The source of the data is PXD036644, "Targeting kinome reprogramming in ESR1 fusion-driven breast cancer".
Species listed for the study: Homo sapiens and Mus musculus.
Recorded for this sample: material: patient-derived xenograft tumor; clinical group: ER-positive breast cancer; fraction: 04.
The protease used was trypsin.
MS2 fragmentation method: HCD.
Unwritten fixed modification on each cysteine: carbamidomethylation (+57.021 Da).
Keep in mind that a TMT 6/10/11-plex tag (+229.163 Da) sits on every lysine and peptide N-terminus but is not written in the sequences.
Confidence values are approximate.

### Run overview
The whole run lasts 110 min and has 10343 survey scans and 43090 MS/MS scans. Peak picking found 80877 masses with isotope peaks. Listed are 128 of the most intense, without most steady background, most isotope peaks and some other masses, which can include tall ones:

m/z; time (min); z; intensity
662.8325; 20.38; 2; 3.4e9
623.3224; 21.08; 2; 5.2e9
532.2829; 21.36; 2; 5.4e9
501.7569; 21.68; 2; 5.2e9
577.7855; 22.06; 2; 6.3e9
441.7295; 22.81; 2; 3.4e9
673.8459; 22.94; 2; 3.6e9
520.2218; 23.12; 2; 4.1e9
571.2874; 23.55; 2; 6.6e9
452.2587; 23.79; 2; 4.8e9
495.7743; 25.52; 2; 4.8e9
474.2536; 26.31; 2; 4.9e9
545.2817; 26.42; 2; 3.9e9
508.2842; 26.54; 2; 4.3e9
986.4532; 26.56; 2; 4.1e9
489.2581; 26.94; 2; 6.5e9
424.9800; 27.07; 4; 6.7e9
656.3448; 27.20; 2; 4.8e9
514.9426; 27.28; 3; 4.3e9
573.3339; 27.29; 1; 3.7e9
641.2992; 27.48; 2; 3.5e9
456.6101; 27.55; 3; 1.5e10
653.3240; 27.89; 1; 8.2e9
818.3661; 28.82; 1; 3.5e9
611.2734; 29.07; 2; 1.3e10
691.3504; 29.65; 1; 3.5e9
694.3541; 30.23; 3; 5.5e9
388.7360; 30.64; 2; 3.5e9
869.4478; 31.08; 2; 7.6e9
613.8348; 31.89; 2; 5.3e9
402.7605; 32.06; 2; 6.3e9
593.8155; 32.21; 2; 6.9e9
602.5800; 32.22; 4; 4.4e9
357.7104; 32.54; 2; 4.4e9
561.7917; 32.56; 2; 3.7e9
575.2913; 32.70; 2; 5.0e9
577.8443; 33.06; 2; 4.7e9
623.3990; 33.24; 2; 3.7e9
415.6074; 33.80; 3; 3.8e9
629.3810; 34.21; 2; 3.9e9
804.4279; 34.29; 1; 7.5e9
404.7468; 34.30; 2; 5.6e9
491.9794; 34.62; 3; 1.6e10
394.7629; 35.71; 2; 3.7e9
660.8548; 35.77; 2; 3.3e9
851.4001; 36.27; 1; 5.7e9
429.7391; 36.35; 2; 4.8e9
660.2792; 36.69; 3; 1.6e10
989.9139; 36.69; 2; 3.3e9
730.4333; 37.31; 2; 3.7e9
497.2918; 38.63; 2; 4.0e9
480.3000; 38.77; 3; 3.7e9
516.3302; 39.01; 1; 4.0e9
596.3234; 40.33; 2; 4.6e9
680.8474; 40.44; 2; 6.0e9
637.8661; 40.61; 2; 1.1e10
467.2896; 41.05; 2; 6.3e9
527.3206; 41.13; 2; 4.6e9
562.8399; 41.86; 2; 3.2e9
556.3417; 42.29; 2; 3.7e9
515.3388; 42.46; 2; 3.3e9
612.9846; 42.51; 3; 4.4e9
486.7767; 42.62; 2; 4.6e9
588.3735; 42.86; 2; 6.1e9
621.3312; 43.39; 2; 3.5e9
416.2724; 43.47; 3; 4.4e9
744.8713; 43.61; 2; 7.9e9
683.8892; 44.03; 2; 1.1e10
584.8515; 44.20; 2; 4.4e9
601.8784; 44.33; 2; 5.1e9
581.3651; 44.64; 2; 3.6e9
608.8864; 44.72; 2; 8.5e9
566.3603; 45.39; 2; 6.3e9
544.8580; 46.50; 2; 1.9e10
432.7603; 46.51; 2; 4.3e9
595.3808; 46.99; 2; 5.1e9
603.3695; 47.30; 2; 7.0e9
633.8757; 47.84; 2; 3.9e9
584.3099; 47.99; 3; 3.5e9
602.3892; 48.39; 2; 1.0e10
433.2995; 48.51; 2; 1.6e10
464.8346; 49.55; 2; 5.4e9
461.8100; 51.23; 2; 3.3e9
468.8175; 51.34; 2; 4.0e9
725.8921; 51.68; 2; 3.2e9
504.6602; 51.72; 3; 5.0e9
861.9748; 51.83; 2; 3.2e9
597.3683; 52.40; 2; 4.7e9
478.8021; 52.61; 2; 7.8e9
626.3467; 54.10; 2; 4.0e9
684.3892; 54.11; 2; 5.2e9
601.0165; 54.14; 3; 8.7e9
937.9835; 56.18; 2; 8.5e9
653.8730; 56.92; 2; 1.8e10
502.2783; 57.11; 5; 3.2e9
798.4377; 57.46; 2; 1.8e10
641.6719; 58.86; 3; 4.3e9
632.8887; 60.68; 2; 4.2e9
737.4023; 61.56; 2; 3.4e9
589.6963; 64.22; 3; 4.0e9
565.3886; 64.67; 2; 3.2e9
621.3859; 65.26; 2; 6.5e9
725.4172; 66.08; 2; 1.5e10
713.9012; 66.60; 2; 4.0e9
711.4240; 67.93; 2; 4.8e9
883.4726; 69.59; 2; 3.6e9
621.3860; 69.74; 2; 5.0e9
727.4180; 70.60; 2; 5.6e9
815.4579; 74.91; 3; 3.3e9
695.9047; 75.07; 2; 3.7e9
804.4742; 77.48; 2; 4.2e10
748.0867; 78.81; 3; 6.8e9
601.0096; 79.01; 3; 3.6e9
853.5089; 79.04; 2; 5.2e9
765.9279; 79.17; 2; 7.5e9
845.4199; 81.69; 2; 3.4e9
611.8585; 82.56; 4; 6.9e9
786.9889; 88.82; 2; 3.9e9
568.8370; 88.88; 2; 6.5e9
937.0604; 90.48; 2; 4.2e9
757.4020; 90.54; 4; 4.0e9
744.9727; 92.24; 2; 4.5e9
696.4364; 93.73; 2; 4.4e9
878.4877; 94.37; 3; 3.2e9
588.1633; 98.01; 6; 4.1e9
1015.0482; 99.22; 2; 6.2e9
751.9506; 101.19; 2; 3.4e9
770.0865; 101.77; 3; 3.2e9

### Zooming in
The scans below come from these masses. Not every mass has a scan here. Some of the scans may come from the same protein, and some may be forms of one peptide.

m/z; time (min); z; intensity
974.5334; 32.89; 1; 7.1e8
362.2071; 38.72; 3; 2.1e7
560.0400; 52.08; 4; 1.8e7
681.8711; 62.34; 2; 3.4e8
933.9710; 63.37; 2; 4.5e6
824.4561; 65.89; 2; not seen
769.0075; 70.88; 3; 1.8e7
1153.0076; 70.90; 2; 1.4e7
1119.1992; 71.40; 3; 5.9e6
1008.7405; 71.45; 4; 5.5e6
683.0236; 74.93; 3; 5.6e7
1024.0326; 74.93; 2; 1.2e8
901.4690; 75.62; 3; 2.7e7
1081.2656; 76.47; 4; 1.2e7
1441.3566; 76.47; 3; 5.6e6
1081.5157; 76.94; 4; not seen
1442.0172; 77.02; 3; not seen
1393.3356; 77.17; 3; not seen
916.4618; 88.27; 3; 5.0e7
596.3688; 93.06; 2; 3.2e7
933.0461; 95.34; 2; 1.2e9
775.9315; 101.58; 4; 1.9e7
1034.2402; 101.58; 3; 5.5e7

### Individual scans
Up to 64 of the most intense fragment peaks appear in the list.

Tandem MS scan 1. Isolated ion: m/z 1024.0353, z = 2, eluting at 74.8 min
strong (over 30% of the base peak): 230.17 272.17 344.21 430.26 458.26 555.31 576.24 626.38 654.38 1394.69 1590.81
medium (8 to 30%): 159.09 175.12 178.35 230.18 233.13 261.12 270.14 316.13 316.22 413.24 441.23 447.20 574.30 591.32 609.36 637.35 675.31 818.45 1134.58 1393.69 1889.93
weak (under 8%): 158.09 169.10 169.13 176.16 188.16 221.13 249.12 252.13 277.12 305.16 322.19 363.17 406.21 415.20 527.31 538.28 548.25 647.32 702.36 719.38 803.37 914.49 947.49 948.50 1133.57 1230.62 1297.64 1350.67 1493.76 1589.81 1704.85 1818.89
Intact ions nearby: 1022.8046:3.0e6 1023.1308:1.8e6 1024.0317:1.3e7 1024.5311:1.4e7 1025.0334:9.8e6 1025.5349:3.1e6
Best match: NNPVPYWEVQPATFR
Est. probability: 0.99
From: Biglycan (BGN, P21810, Homo sapiens)
Fragment ions:
158.09: y1-NH3
159.09: immonium W
169.10: internal PA
175.12: y1
221.13: internal TF-CO
230.17: whole tag
233.13: internal PY-CO
249.12: internal TF
252.13: internal PAT-H2O
261.12: internal PY
270.14: internal PAT
305.16: y2-NH3
316.13: internal WE
316.22: a1
322.19: y2
344.21: b1
406.21: y3-NH3
415.20: internal WEV
430.26: a2
441.23: b2-NH3
447.20: internal PYW
458.26: b2
527.31: a3
538.28: b3-NH3
555.31: b3
574.30: y5-NH3
576.24: internal PYWE
591.32: y5
626.38: a4
637.35: b4-NH3
654.38: b4
675.31: internal PYWEV
702.36: y6-NH3
719.38: y6
803.37: internal PYWEVQ
818.45: y7
914.49: b6
947.49: y8
948.50: y8 13C
1133.57: y9
1393.69: y11
1589.81: y13

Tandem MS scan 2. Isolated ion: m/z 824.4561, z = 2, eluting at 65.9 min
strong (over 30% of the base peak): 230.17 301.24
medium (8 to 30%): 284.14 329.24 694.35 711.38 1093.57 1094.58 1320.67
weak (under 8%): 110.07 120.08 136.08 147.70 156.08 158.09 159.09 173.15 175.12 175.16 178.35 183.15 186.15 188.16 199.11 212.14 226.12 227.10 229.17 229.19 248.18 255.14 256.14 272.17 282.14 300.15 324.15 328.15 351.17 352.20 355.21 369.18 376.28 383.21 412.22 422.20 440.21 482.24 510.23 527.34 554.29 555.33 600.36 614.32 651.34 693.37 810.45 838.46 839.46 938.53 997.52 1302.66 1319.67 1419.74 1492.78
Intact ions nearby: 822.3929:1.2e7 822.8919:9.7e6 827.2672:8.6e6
Best match: VPEPWVPPSSAPR
Est. probability: 0.99
From: Junctional sarcoplasmic reticulum protein 1 (JSRP1, Q96MG2, Homo sapiens)
Fragment ions:
158.09: y1-NH3
159.09: immonium W
175.12: y1
230.17: whole tag
255.14: y2-NH3
272.17: y2
282.14: internal PPS
301.24: a1
324.15: internal PEP
329.24: b1
369.18: internal PPSS
383.21: internal PWV
440.21: internal PPSSA
510.23: internal PEPW
527.34: a3
555.33: b3
614.32: y6
693.37: y7-H2O
694.35: y7-NH3
711.38: y7
810.45: y8
838.46: b5
1093.57: y10
1319.67: y12

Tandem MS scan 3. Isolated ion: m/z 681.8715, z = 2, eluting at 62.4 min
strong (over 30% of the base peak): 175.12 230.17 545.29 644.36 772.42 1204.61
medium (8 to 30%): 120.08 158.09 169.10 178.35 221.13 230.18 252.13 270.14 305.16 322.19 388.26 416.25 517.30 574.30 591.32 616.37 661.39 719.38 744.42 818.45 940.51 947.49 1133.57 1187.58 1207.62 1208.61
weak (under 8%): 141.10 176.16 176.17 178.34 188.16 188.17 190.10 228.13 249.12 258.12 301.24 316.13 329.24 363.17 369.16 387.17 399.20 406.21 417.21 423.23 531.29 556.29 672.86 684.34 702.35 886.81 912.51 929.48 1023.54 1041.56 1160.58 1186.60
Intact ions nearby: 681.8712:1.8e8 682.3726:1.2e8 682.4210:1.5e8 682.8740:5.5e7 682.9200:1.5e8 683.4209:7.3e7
Compared with scan 1, the neutral mass is about 684.33 Da lighter. Shared peaks include scan 1's y1, y2, y5, y6, y7 and y8.
Best match: WEVQPATFR
Est. probability: 0.99
From: Biglycan (BGN, P21810, Homo sapiens)
Fragment ions:
120.08: immonium F
141.10: internal PA-CO
158.09: y1-NH3
169.10: internal PA
175.12: y1
221.13: internal TF-CO
228.13: internal VQ
230.17: whole tag
249.12: internal TF
252.13: internal PAT-H2O
270.14: internal PAT
305.16: y2-NH3
322.19: y2
388.26: a1
406.21: y3-NH3
416.25: b1
417.21: internal PATF
423.23: y3
517.30: a2
545.29: b2
574.30: y5-NH3
591.32: y5
616.37: a3
644.36: b3
672.86: parent-H2O^2+
702.35: y6-NH3
719.38: y6
744.42: a4
772.42: b4
818.45: y7
912.51: a6
929.48: y8-H2O
940.51: b6
947.49: y8
1023.54: b7-H2O
1041.56: b7

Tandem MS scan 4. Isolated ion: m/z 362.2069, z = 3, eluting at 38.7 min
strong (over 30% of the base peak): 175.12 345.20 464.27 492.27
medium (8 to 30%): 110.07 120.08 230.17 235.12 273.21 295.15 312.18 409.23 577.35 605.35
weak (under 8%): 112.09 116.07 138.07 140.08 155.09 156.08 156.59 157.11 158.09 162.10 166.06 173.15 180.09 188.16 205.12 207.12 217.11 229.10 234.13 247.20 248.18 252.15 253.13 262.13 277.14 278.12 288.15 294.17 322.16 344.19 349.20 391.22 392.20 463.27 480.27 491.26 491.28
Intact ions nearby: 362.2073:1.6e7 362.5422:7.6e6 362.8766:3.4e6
Best match: DFLAPHR
Est. probability: 0.99
From: DALR anticodon-binding domain-containing protein 3 (DALRD3, Q5D0E6, Homo sapiens)
Fragment ions:
110.07: immonium H
112.09: immonium R-NH3
120.08: immonium F
156.59: y2^2+
157.11: y1-H2O
158.09: y1-NH3
175.12: y1
205.12: y3^2+
207.12: internal PH-CO
230.17: whole tag
235.12: internal PH
294.17: y2-H2O
295.15: y2-NH3
312.18: y2
345.20: b1
391.22: y3-H2O
392.20: y3-NH3
409.23: y3
464.27: a2
480.27: y4
492.27: b2
577.35: a3
605.35: b3

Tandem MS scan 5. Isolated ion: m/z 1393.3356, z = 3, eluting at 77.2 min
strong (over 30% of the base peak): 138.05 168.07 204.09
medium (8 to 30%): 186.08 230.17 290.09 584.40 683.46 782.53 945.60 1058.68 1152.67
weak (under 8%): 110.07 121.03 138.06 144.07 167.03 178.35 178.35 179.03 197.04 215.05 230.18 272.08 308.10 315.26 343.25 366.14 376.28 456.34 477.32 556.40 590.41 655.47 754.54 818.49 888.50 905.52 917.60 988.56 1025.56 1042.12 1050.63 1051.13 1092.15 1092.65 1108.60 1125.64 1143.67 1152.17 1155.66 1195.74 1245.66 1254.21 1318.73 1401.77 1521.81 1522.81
Best match: LLQVVYLHSNNITK, glycosylated (about 2077 Da of glycan, composition uncertain), taking the precursor as the M+1 isotope peak
Est. probability: 0.90
From: Biglycan (BGN, P21810, Homo sapiens)
Fragment ions:
110.07: immonium H
138.05: HexNAc fragment
144.07: HexNAc fragment
168.07: HexNAc-2H2O
186.08: HexNAc-H2O
204.09: HexNAc
230.17: whole tag
315.26: a1
343.25: b1
366.14: HexHexNAc
376.28: y1
456.34: b2
477.32: y2
556.40: a3
584.40: b3
590.41: y3
655.47: a4
683.46: b4
754.54: a5
782.53: b5
818.49: y5
888.50: y6-NH3
905.52: y6
917.60: a6
945.60: b6
1025.56: y7-NH3
1050.63: Y0^2+
1051.13: Y0^2+ 13C
1058.68: b7
1152.17: Y1^2+
1152.67: Y1^2+ 13C
1155.66: y8
1195.74: b8
1318.73: y9

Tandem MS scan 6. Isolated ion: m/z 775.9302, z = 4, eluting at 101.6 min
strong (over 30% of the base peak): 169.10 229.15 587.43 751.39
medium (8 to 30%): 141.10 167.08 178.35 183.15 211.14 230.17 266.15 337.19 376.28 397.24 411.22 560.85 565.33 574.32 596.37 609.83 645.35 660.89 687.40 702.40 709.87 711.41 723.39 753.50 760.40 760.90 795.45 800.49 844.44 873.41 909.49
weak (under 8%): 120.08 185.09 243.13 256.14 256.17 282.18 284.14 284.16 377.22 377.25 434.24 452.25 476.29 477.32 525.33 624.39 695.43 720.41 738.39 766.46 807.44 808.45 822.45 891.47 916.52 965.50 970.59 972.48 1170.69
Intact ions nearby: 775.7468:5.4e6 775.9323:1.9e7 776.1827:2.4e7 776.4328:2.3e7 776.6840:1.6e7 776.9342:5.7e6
Best match: KPS[+79.9663]PAQAAETPALELPLPSVPAPAPL
Est. probability: 0.90
From: Negative elongation factor B (NELFB, Q8WX92, Homo sapiens)
Fragment ions:
141.10: internal PA-CO
167.08: internal PS-H2O
169.10: internal PA
185.09: internal PS
211.14: y2-H2O
229.15: y2
230.17: whole tag
243.13: internal LE
266.15: internal PAP
282.18: y3-H2O
284.16: internal PSV
337.19: internal PAPA
377.25: b3-H3PO4^2+
397.24: y4
411.22: internal PALE
434.24: internal PAPAP
452.25: internal PSVPA
525.33: b6-H3PO4^2+
560.85: b7-H3PO4^2+
565.33: y6
574.32: b6^2+
587.43: b1
596.37: b8-H3PO4^2+
609.83: b7^2+
645.35: b8^2+
660.89: b9-H3PO4^2+
709.87: b9^2+
711.41: b10-H3PO4^2+
751.39: b10-H2O^2+
753.50: b3-H3PO4
760.40: b10^2+
760.90: b10^2+ 13C
795.45: b12-H3PO4^2+
844.44: b12^2+
916.52: b14-H3PO4^2+
965.50: b14^2+

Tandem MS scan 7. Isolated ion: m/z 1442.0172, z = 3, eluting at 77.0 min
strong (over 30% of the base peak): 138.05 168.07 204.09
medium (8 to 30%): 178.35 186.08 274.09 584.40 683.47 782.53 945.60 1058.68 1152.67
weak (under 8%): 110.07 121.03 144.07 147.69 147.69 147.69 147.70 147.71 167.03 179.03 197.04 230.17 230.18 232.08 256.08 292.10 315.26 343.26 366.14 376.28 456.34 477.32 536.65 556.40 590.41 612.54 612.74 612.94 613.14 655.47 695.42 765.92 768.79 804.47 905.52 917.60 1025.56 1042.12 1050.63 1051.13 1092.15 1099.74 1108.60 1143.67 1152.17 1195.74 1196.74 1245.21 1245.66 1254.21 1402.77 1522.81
Best match: LLQVVYLHSNNITK with an N-glycan of about 2223 Da, composition not settled, taking the precursor as the M+1 isotope peak
Est. probability: 0.90
From: Biglycan (BGN, P21810, Homo sapiens)
Fragment ions:
110.07: immonium H
138.05: HexNAc fragment
144.07: HexNAc fragment
168.07: HexNAc-2H2O
186.08: HexNAc-H2O
204.09: HexNAc
230.17: whole tag
315.26: a1
343.26: b1
366.14: HexHexNAc
376.28: y1
456.34: b2
477.32: y2
556.40: a3
584.40: b3
590.41: y3
655.47: a4
683.47: b4
782.53: b5
905.52: y6
917.60: a6
945.60: b6
1025.56: y7-NH3
1050.63: Y0^2+
1051.13: Y0^2+ 13C
1058.68: b7
1152.17: Y1^2+
1152.67: Y1^2+ 13C
1195.74: b8
1196.74: b8 13C

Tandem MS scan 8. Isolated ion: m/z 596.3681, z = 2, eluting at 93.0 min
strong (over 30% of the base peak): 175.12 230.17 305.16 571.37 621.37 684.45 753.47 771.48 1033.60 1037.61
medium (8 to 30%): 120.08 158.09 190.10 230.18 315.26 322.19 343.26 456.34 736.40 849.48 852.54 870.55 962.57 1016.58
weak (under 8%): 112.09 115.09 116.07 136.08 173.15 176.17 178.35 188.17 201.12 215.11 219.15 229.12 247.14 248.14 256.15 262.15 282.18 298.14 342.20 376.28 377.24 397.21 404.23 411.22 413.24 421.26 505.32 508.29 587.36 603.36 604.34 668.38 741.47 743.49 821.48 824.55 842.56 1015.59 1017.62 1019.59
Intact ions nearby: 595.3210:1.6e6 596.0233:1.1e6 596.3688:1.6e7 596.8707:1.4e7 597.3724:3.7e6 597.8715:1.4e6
Best match: LLDLSVFR
Est. probability: 0.90
Could also be: ILDLSVFR, probability 0.10
I/L variants: identical fragment masses.
From: Monocarboxylate transporter 4 (SLC16A3, O15427, Homo sapiens) (or a close relative)
Fragment ions, taking the likeliest candidate:
112.09: immonium R-NH3
120.08: immonium F
158.09: y1-NH3
175.12: y1
201.12: internal LS
219.15: internal VF-CO
229.12: internal LD
230.17: whole tag
247.14: internal VF
305.16: y2-NH3
315.26: a1
322.19: y2
342.20: internal LDL
343.26: b1
404.23: y3-NH3
421.26: y3
456.34: b2
508.29: y4
571.37: b3
587.36: parent-H2O^2+
603.36: y5-H2O
604.34: y5-NH3
621.37: y5
684.45: b4
736.40: y6
743.49: a5
753.47: b5-H2O
771.48: b5
842.56: a6
849.48: y7
852.54: b6-H2O
870.55: b6
1017.62: b7

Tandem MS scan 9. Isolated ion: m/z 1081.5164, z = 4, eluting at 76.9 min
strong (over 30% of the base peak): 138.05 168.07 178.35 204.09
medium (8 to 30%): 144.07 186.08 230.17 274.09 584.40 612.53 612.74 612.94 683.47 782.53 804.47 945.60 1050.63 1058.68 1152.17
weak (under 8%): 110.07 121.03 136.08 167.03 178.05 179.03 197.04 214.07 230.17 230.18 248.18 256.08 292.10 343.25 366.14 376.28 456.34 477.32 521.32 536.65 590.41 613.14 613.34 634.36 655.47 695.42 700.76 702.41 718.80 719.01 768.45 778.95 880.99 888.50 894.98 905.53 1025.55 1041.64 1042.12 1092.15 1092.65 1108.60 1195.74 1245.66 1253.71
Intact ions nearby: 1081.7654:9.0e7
Best match: LLQVVYLHSNNITK carrying about 2223 Da of N-glycan of unsettled composition
Est. probability: 0.90
From: Biglycan (BGN, P21810, Homo sapiens)
Fragment ions:
110.07: immonium H
136.08: immonium Y
138.05: HexNAc fragment
144.07: HexNAc fragment
168.07: HexNAc-2H2O
186.08: HexNAc-H2O
204.09: HexNAc
230.17: whole tag
343.25: b1
366.14: HexHexNAc
376.28: y1
456.34: b2
477.32: y2
584.40: b3
590.41: y3
655.47: a4
683.47: b4
700.76: Y0^3+
768.45: Y1^3+
782.53: b5
888.50: y6-NH3
905.53: y6
945.60: b6
1025.55: y7-NH3
1050.63: Y0^2+
1058.68: b7
1152.17: Y1^2+
1195.74: b8
1253.71: Y2^2+

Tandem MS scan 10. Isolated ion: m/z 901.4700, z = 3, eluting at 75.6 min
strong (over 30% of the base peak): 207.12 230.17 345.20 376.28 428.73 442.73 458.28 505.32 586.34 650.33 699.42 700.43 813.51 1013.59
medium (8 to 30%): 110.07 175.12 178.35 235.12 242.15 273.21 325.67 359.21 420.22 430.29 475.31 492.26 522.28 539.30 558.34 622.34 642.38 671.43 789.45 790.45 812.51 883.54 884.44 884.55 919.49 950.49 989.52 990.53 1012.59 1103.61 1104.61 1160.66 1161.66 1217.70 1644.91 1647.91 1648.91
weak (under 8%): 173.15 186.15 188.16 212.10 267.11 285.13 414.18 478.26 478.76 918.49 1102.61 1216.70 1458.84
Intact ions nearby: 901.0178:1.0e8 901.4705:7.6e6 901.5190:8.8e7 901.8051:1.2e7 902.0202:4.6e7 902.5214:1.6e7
Best match: EYQPHVIVSTTGPNPFTTLTDR
Est. probability: 0.90
From: Alpha-adducin (ADD1, P35611, Homo sapiens)
Fragment ions:
110.07: immonium H
175.12: y1
230.17: whole tag
359.21: b1
442.73: b5^2+
492.26: b6^2+
522.28: b2
622.34: a3
650.33: b3
884.44: b5
950.49: y8

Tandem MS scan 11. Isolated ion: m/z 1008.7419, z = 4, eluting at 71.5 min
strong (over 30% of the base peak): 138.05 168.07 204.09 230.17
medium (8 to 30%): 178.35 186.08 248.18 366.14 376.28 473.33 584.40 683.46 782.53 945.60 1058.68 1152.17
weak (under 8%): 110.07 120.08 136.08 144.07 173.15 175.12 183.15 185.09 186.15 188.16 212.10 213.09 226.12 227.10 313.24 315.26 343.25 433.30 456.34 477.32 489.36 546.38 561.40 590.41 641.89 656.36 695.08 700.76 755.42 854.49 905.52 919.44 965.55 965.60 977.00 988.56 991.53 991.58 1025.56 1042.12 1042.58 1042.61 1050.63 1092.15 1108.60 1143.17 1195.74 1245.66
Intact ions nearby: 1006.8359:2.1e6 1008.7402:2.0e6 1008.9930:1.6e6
Best match: LLQVVYLHSNNITK carrying about 1931 Da of N-glycan of unsettled composition, taking the precursor as the M+1 isotope peak
Est. probability: 0.90
From: Biglycan (BGN, P21810, Homo sapiens)
Fragment ions:
110.07: immonium H
136.08: immonium Y
138.05: HexNAc fragment
144.07: HexNAc fragment
168.07: HexNAc-2H2O
186.08: HexNAc-H2O
204.09: HexNAc
230.17: whole tag
315.26: a1
343.25: b1
366.14: HexHexNAc
376.28: y1
456.34: b2
477.32: y2
584.40: b3
590.41: y3
641.89: b9^2+
683.46: b4
700.76: Y0^3+
782.53: b5
854.49: b13-NH3^2+
905.52: y6
945.60: b6
1025.56: y7-NH3
1042.58: y7
1050.63: Y0^2+
1058.68: b7
1152.17: Y1^2+
1195.74: b8

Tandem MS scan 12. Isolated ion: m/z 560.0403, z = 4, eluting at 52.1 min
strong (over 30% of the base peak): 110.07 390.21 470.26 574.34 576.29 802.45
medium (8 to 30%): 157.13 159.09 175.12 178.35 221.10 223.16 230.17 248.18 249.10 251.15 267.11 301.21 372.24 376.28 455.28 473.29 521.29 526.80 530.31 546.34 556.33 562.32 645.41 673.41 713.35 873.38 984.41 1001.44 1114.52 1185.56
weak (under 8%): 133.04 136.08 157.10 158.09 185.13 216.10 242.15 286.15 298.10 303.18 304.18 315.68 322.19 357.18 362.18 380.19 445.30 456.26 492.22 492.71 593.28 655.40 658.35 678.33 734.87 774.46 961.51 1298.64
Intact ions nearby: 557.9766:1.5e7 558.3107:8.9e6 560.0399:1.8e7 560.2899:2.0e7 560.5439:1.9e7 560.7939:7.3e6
Best match: AATTVEHLAIQCHWSQR
Est. probability: 0.99
From: ATP-dependent RNA helicase DDX50 (DDX50, Q9BQ39, Homo sapiens)
Fragment ions:
110.07: immonium H
133.04: immonium C(cam)
157.13: internal LA-CO
158.09: y1-NH3
159.09: immonium W
175.12: y1
185.13: internal LA
216.10: internal SQ
223.16: internal HL-CO
230.17: whole tag
242.15: internal IQ
249.10: internal EH-H2O
251.15: internal HL
267.11: internal EH
286.15: y2-NH3
298.10: internal CH
301.21: b1
303.18: y2
322.19: internal HLA
357.18: y5^2+
362.18: internal EHL-H2O
372.24: b2
380.19: internal EHL
390.21: y3
445.30: a3
455.28: b3-H2O
470.26: b7^2+
473.29: b3
492.22: y7-H2O^2+
492.71: y7-NH3^2+
526.80: b8^2+
546.34: a4
556.33: b4-H2O
562.32: b9^2+
574.34: b4
576.29: y4
593.28: y9^2+
645.41: a5
655.40: b5-H2O
673.41: b5
713.35: y5
774.46: a6
802.45: b6
873.38: y6
984.41: y7-NH3
1001.44: y7
1114.52: y8
1185.56: y9
1298.64: y10

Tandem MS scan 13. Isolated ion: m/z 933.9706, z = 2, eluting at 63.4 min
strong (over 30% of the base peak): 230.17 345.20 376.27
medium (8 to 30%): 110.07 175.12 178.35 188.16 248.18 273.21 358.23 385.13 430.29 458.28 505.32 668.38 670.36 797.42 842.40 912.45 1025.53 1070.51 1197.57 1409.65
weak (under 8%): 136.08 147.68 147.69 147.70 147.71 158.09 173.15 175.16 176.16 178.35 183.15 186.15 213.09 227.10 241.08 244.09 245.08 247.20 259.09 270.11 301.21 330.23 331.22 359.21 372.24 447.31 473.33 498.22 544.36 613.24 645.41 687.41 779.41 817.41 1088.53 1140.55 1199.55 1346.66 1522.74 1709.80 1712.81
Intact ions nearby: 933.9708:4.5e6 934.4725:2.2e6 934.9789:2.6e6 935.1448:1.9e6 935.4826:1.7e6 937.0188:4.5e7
Best match: DLPN[+0.9840]GDIDEYEK
Est. probability: 0.98
From: ATP-dependent RNA helicase DDX50 (DDX50, Q9BQ39, Homo sapiens)
Fragment ions:
136.08: immonium Y
213.09: internal PN[+0.9840]
230.17: whole tag
245.08: internal DE
270.11: internal PN[+0.9840]G
345.20: b1
376.27: y1
385.13: internal PN[+0.9840]GD
430.29: a2
458.28: b2
498.22: internal PN[+0.9840]GDI
505.32: y2
613.24: internal PN[+0.9840]GDID
668.38: y3
670.36: b4
779.41: y4-H2O
797.42: y4
842.40: b6
912.45: y5
1025.53: y6
1070.51: b8
1140.55: y7
1197.57: y8
1199.55: b9
1409.65: y10
1522.74: y11

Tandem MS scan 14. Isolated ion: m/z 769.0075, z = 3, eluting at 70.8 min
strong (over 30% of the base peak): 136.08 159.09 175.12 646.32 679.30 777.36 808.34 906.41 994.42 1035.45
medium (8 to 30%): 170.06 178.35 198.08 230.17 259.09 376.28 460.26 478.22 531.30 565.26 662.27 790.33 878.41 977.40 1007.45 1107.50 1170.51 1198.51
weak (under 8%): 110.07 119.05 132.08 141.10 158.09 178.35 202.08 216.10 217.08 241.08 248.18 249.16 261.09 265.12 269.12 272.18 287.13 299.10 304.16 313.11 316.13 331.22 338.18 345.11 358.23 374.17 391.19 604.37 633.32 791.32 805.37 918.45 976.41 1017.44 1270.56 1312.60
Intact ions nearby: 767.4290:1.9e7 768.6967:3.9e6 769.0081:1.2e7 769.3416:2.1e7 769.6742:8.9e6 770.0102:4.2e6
Best match: TEADMEEYIWENSSSER
Est. probability: 0.99
From: Small ribosomal subunit protein mS35 (MRPS35, P82673, Homo sapiens)
Fragment ions:
136.08: immonium Y
158.09: y1-NH3
159.09: immonium W
175.12: y1
202.08: internal NS
217.08: internal SE
230.17: whole tag
241.08: internal EE-H2O
259.09: internal EE
261.09: internal ME
287.13: y2-NH3
304.16: y2
316.13: internal WE
331.22: b1
374.17: y3-NH3
391.19: y3
460.26: b2
478.22: y4
531.30: b3
565.26: y5
646.32: b4
662.27: y6-NH3
679.30: y6
777.36: b5
790.33: y7-H2O
791.32: y7-NH3
808.34: y7
878.41: a6
906.41: b6
976.41: y8-H2O
977.40: y8-NH3
994.42: y8
1007.45: a7
1017.44: b7-H2O
1035.45: b7
1107.50: y9
1170.51: a8
1198.51: b8
1270.56: y10

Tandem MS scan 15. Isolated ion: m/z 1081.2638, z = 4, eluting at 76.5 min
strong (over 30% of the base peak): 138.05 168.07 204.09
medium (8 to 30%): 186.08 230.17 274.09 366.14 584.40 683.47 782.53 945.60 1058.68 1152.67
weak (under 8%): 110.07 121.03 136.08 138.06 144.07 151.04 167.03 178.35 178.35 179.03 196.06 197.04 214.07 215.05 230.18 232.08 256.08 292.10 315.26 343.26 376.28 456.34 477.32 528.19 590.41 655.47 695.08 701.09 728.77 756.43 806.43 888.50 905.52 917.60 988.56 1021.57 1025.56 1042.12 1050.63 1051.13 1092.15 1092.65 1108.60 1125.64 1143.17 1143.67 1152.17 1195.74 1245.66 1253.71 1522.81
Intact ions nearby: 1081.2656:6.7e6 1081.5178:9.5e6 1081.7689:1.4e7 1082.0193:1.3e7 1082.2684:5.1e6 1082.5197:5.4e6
Best match: LLQVVYLHSNNITK, glycosylated (about 2222 Da of glycan, composition uncertain)
Est. probability: 0.90
From: Biglycan (BGN, P21810, Homo sapiens)
Fragment ions:
110.07: immonium H
136.08: immonium Y
138.05: HexNAc fragment
144.07: HexNAc fragment
168.07: HexNAc-2H2O
186.08: HexNAc-H2O
204.09: HexNAc
230.17: whole tag
274.09: NeuAc-H2O
292.10: NeuAc
315.26: a1
343.26: b1
366.14: HexHexNAc
376.28: y1
456.34: b2
477.32: y2
528.19: Hex2HexNAc
584.40: b3
590.41: y3
655.47: a4
683.47: b4
782.53: b5
888.50: y6-NH3
905.52: y6
917.60: a6
945.60: b6
1025.56: y7-NH3
1050.63: Y0^2+
1051.13: Y0^2+ 13C
1058.68: b7
1152.17: Y1^2+
1152.67: Y1^2+ 13C
1195.74: b8
1253.71: Y2^2+

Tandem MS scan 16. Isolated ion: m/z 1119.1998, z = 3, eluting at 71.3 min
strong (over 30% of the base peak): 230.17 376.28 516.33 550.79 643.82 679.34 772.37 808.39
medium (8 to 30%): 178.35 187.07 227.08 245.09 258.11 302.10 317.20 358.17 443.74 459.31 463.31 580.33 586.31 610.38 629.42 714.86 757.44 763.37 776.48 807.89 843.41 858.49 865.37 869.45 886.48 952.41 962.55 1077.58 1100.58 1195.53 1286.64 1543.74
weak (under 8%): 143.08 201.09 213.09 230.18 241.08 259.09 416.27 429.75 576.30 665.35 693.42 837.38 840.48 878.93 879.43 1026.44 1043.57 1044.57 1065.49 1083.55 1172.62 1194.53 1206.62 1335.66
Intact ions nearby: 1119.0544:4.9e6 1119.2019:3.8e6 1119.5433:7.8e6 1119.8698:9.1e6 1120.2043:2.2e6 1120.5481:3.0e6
Best match: LREEEVDADAADAAAAEEEDGEFLGM[+15.9949]K
Est. probability: 0.99
From: Protein YIPF3 (YIPF3, Q9GZM5, Homo sapiens)
Fragment ions:
143.08: internal AA
187.07: internal DA
201.09: internal AE
230.17: whole tag
241.08: internal EE-H2O
258.11: internal ADA
259.09: internal EE
302.10: internal DAD
376.28: y1
443.74: b5^2+
459.31: y2-CH4SO
516.33: y3-CH4SO
550.79: b7^2+
580.33: y3
586.31: b8^2+
629.42: y4-CH4SO
643.82: b9^2+
679.34: b10^2+
693.42: y4
714.86: b11^2+
757.44: b4
763.37: b12-H2O^2+
772.37: b12^2+
776.48: y5-CH4SO
807.89: b13^2+
808.39: b13^2+ 13C
840.48: y5
843.41: b14^2+
858.49: a5
869.45: b5-NH3
878.93: b15^2+
879.43: b15^2+ 13C
886.48: b5
962.55: y7-CH4SO
1077.58: y8-CH4SO
1083.55: b7-NH3
1100.58: b7
1206.62: y9-CH4SO
1286.64: b9
1335.66: y10-CH4SO
1543.74: b12

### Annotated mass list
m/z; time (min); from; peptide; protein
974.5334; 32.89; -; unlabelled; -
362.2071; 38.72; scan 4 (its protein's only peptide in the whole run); DFLAPHR; DALRD3 (rests on one peptide)
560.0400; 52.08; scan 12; AATTVEHLAIQCHWSQR; DDX50
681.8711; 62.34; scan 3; WEVQPATFR; BGN
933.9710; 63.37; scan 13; DLPN[+0.9840]GDIDEYEK; DDX50
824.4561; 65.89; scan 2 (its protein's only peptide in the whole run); VPEPWVPPSSAPR; JSRP1 (rests on one peptide)
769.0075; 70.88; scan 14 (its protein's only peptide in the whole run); TEADMEEYIWENSSSER; MRPS35 (rests on one peptide)
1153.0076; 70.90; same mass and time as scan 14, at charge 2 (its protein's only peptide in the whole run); TEADMEEYIWENSSSER; MRPS35 (rests on one peptide)
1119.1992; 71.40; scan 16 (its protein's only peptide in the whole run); LREEEVDADAADAAAAEEEDGEFLGM[+15.9949]K; YIPF3 (rests on one peptide)
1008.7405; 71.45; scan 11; LLQVVYLHSNNITK with an N-glycan of about 1931 Da, composition not settled, taking the precursor as the M+1 isotope peak; BGN
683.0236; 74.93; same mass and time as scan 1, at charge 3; NNPVPYWEVQPATFR; BGN
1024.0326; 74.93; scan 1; NNPVPYWEVQPATFR; BGN
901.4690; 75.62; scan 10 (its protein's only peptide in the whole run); EYQPHVIVSTTGPNPFTTLTDR; ADD1 (rests on one peptide)
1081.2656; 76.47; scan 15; LLQVVYLHSNNITK carrying about 2222 Da of N-glycan of unsettled composition; BGN
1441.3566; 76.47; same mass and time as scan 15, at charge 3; LLQVVYLHSNNITK, glycosylated (about 2222 Da of glycan, composition uncertain); BGN
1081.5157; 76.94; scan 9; LLQVVYLHSNNITK, glycosylated (about 2223 Da of glycan, composition uncertain); BGN
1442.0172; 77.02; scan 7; LLQVVYLHSNNITK carrying about 2223 Da of N-glycan of unsettled composition, taking the precursor as the M+1 isotope peak; BGN
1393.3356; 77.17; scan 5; LLQVVYLHSNNITK plus an N-glycan near 2077 Da; its composition is open, taking the precursor as the M+1 isotope peak; BGN
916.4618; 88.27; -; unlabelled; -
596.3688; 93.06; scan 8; LLDLSVFR; SLC16A3 (or a close relative)
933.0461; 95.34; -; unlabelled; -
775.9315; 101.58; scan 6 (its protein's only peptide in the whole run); KPS[+79.9663]PAQAAETPALELPLPSVPAPAPL; NELFB (rests on one peptide)
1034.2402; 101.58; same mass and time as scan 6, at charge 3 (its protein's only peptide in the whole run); KPS[+79.9663]PAQAAETPALELPLPSVPAPAPL; NELFB (rests on one peptide)

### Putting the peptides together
- Scans 1, 3, 5, 7, 9, 11 and 15: 3 peptides of Biglycan (BGN, P21810, Homo sapiens). These scans cover residues 301-314 and 339-353 of its 368 residues.
- Scans 12 and 13: 2 peptides of ATP-dependent RNA helicase DDX50 (DDX50, Q9BQ39, Homo sapiens). These scans cover residues 95-106 and 358-374 of its 737 residues.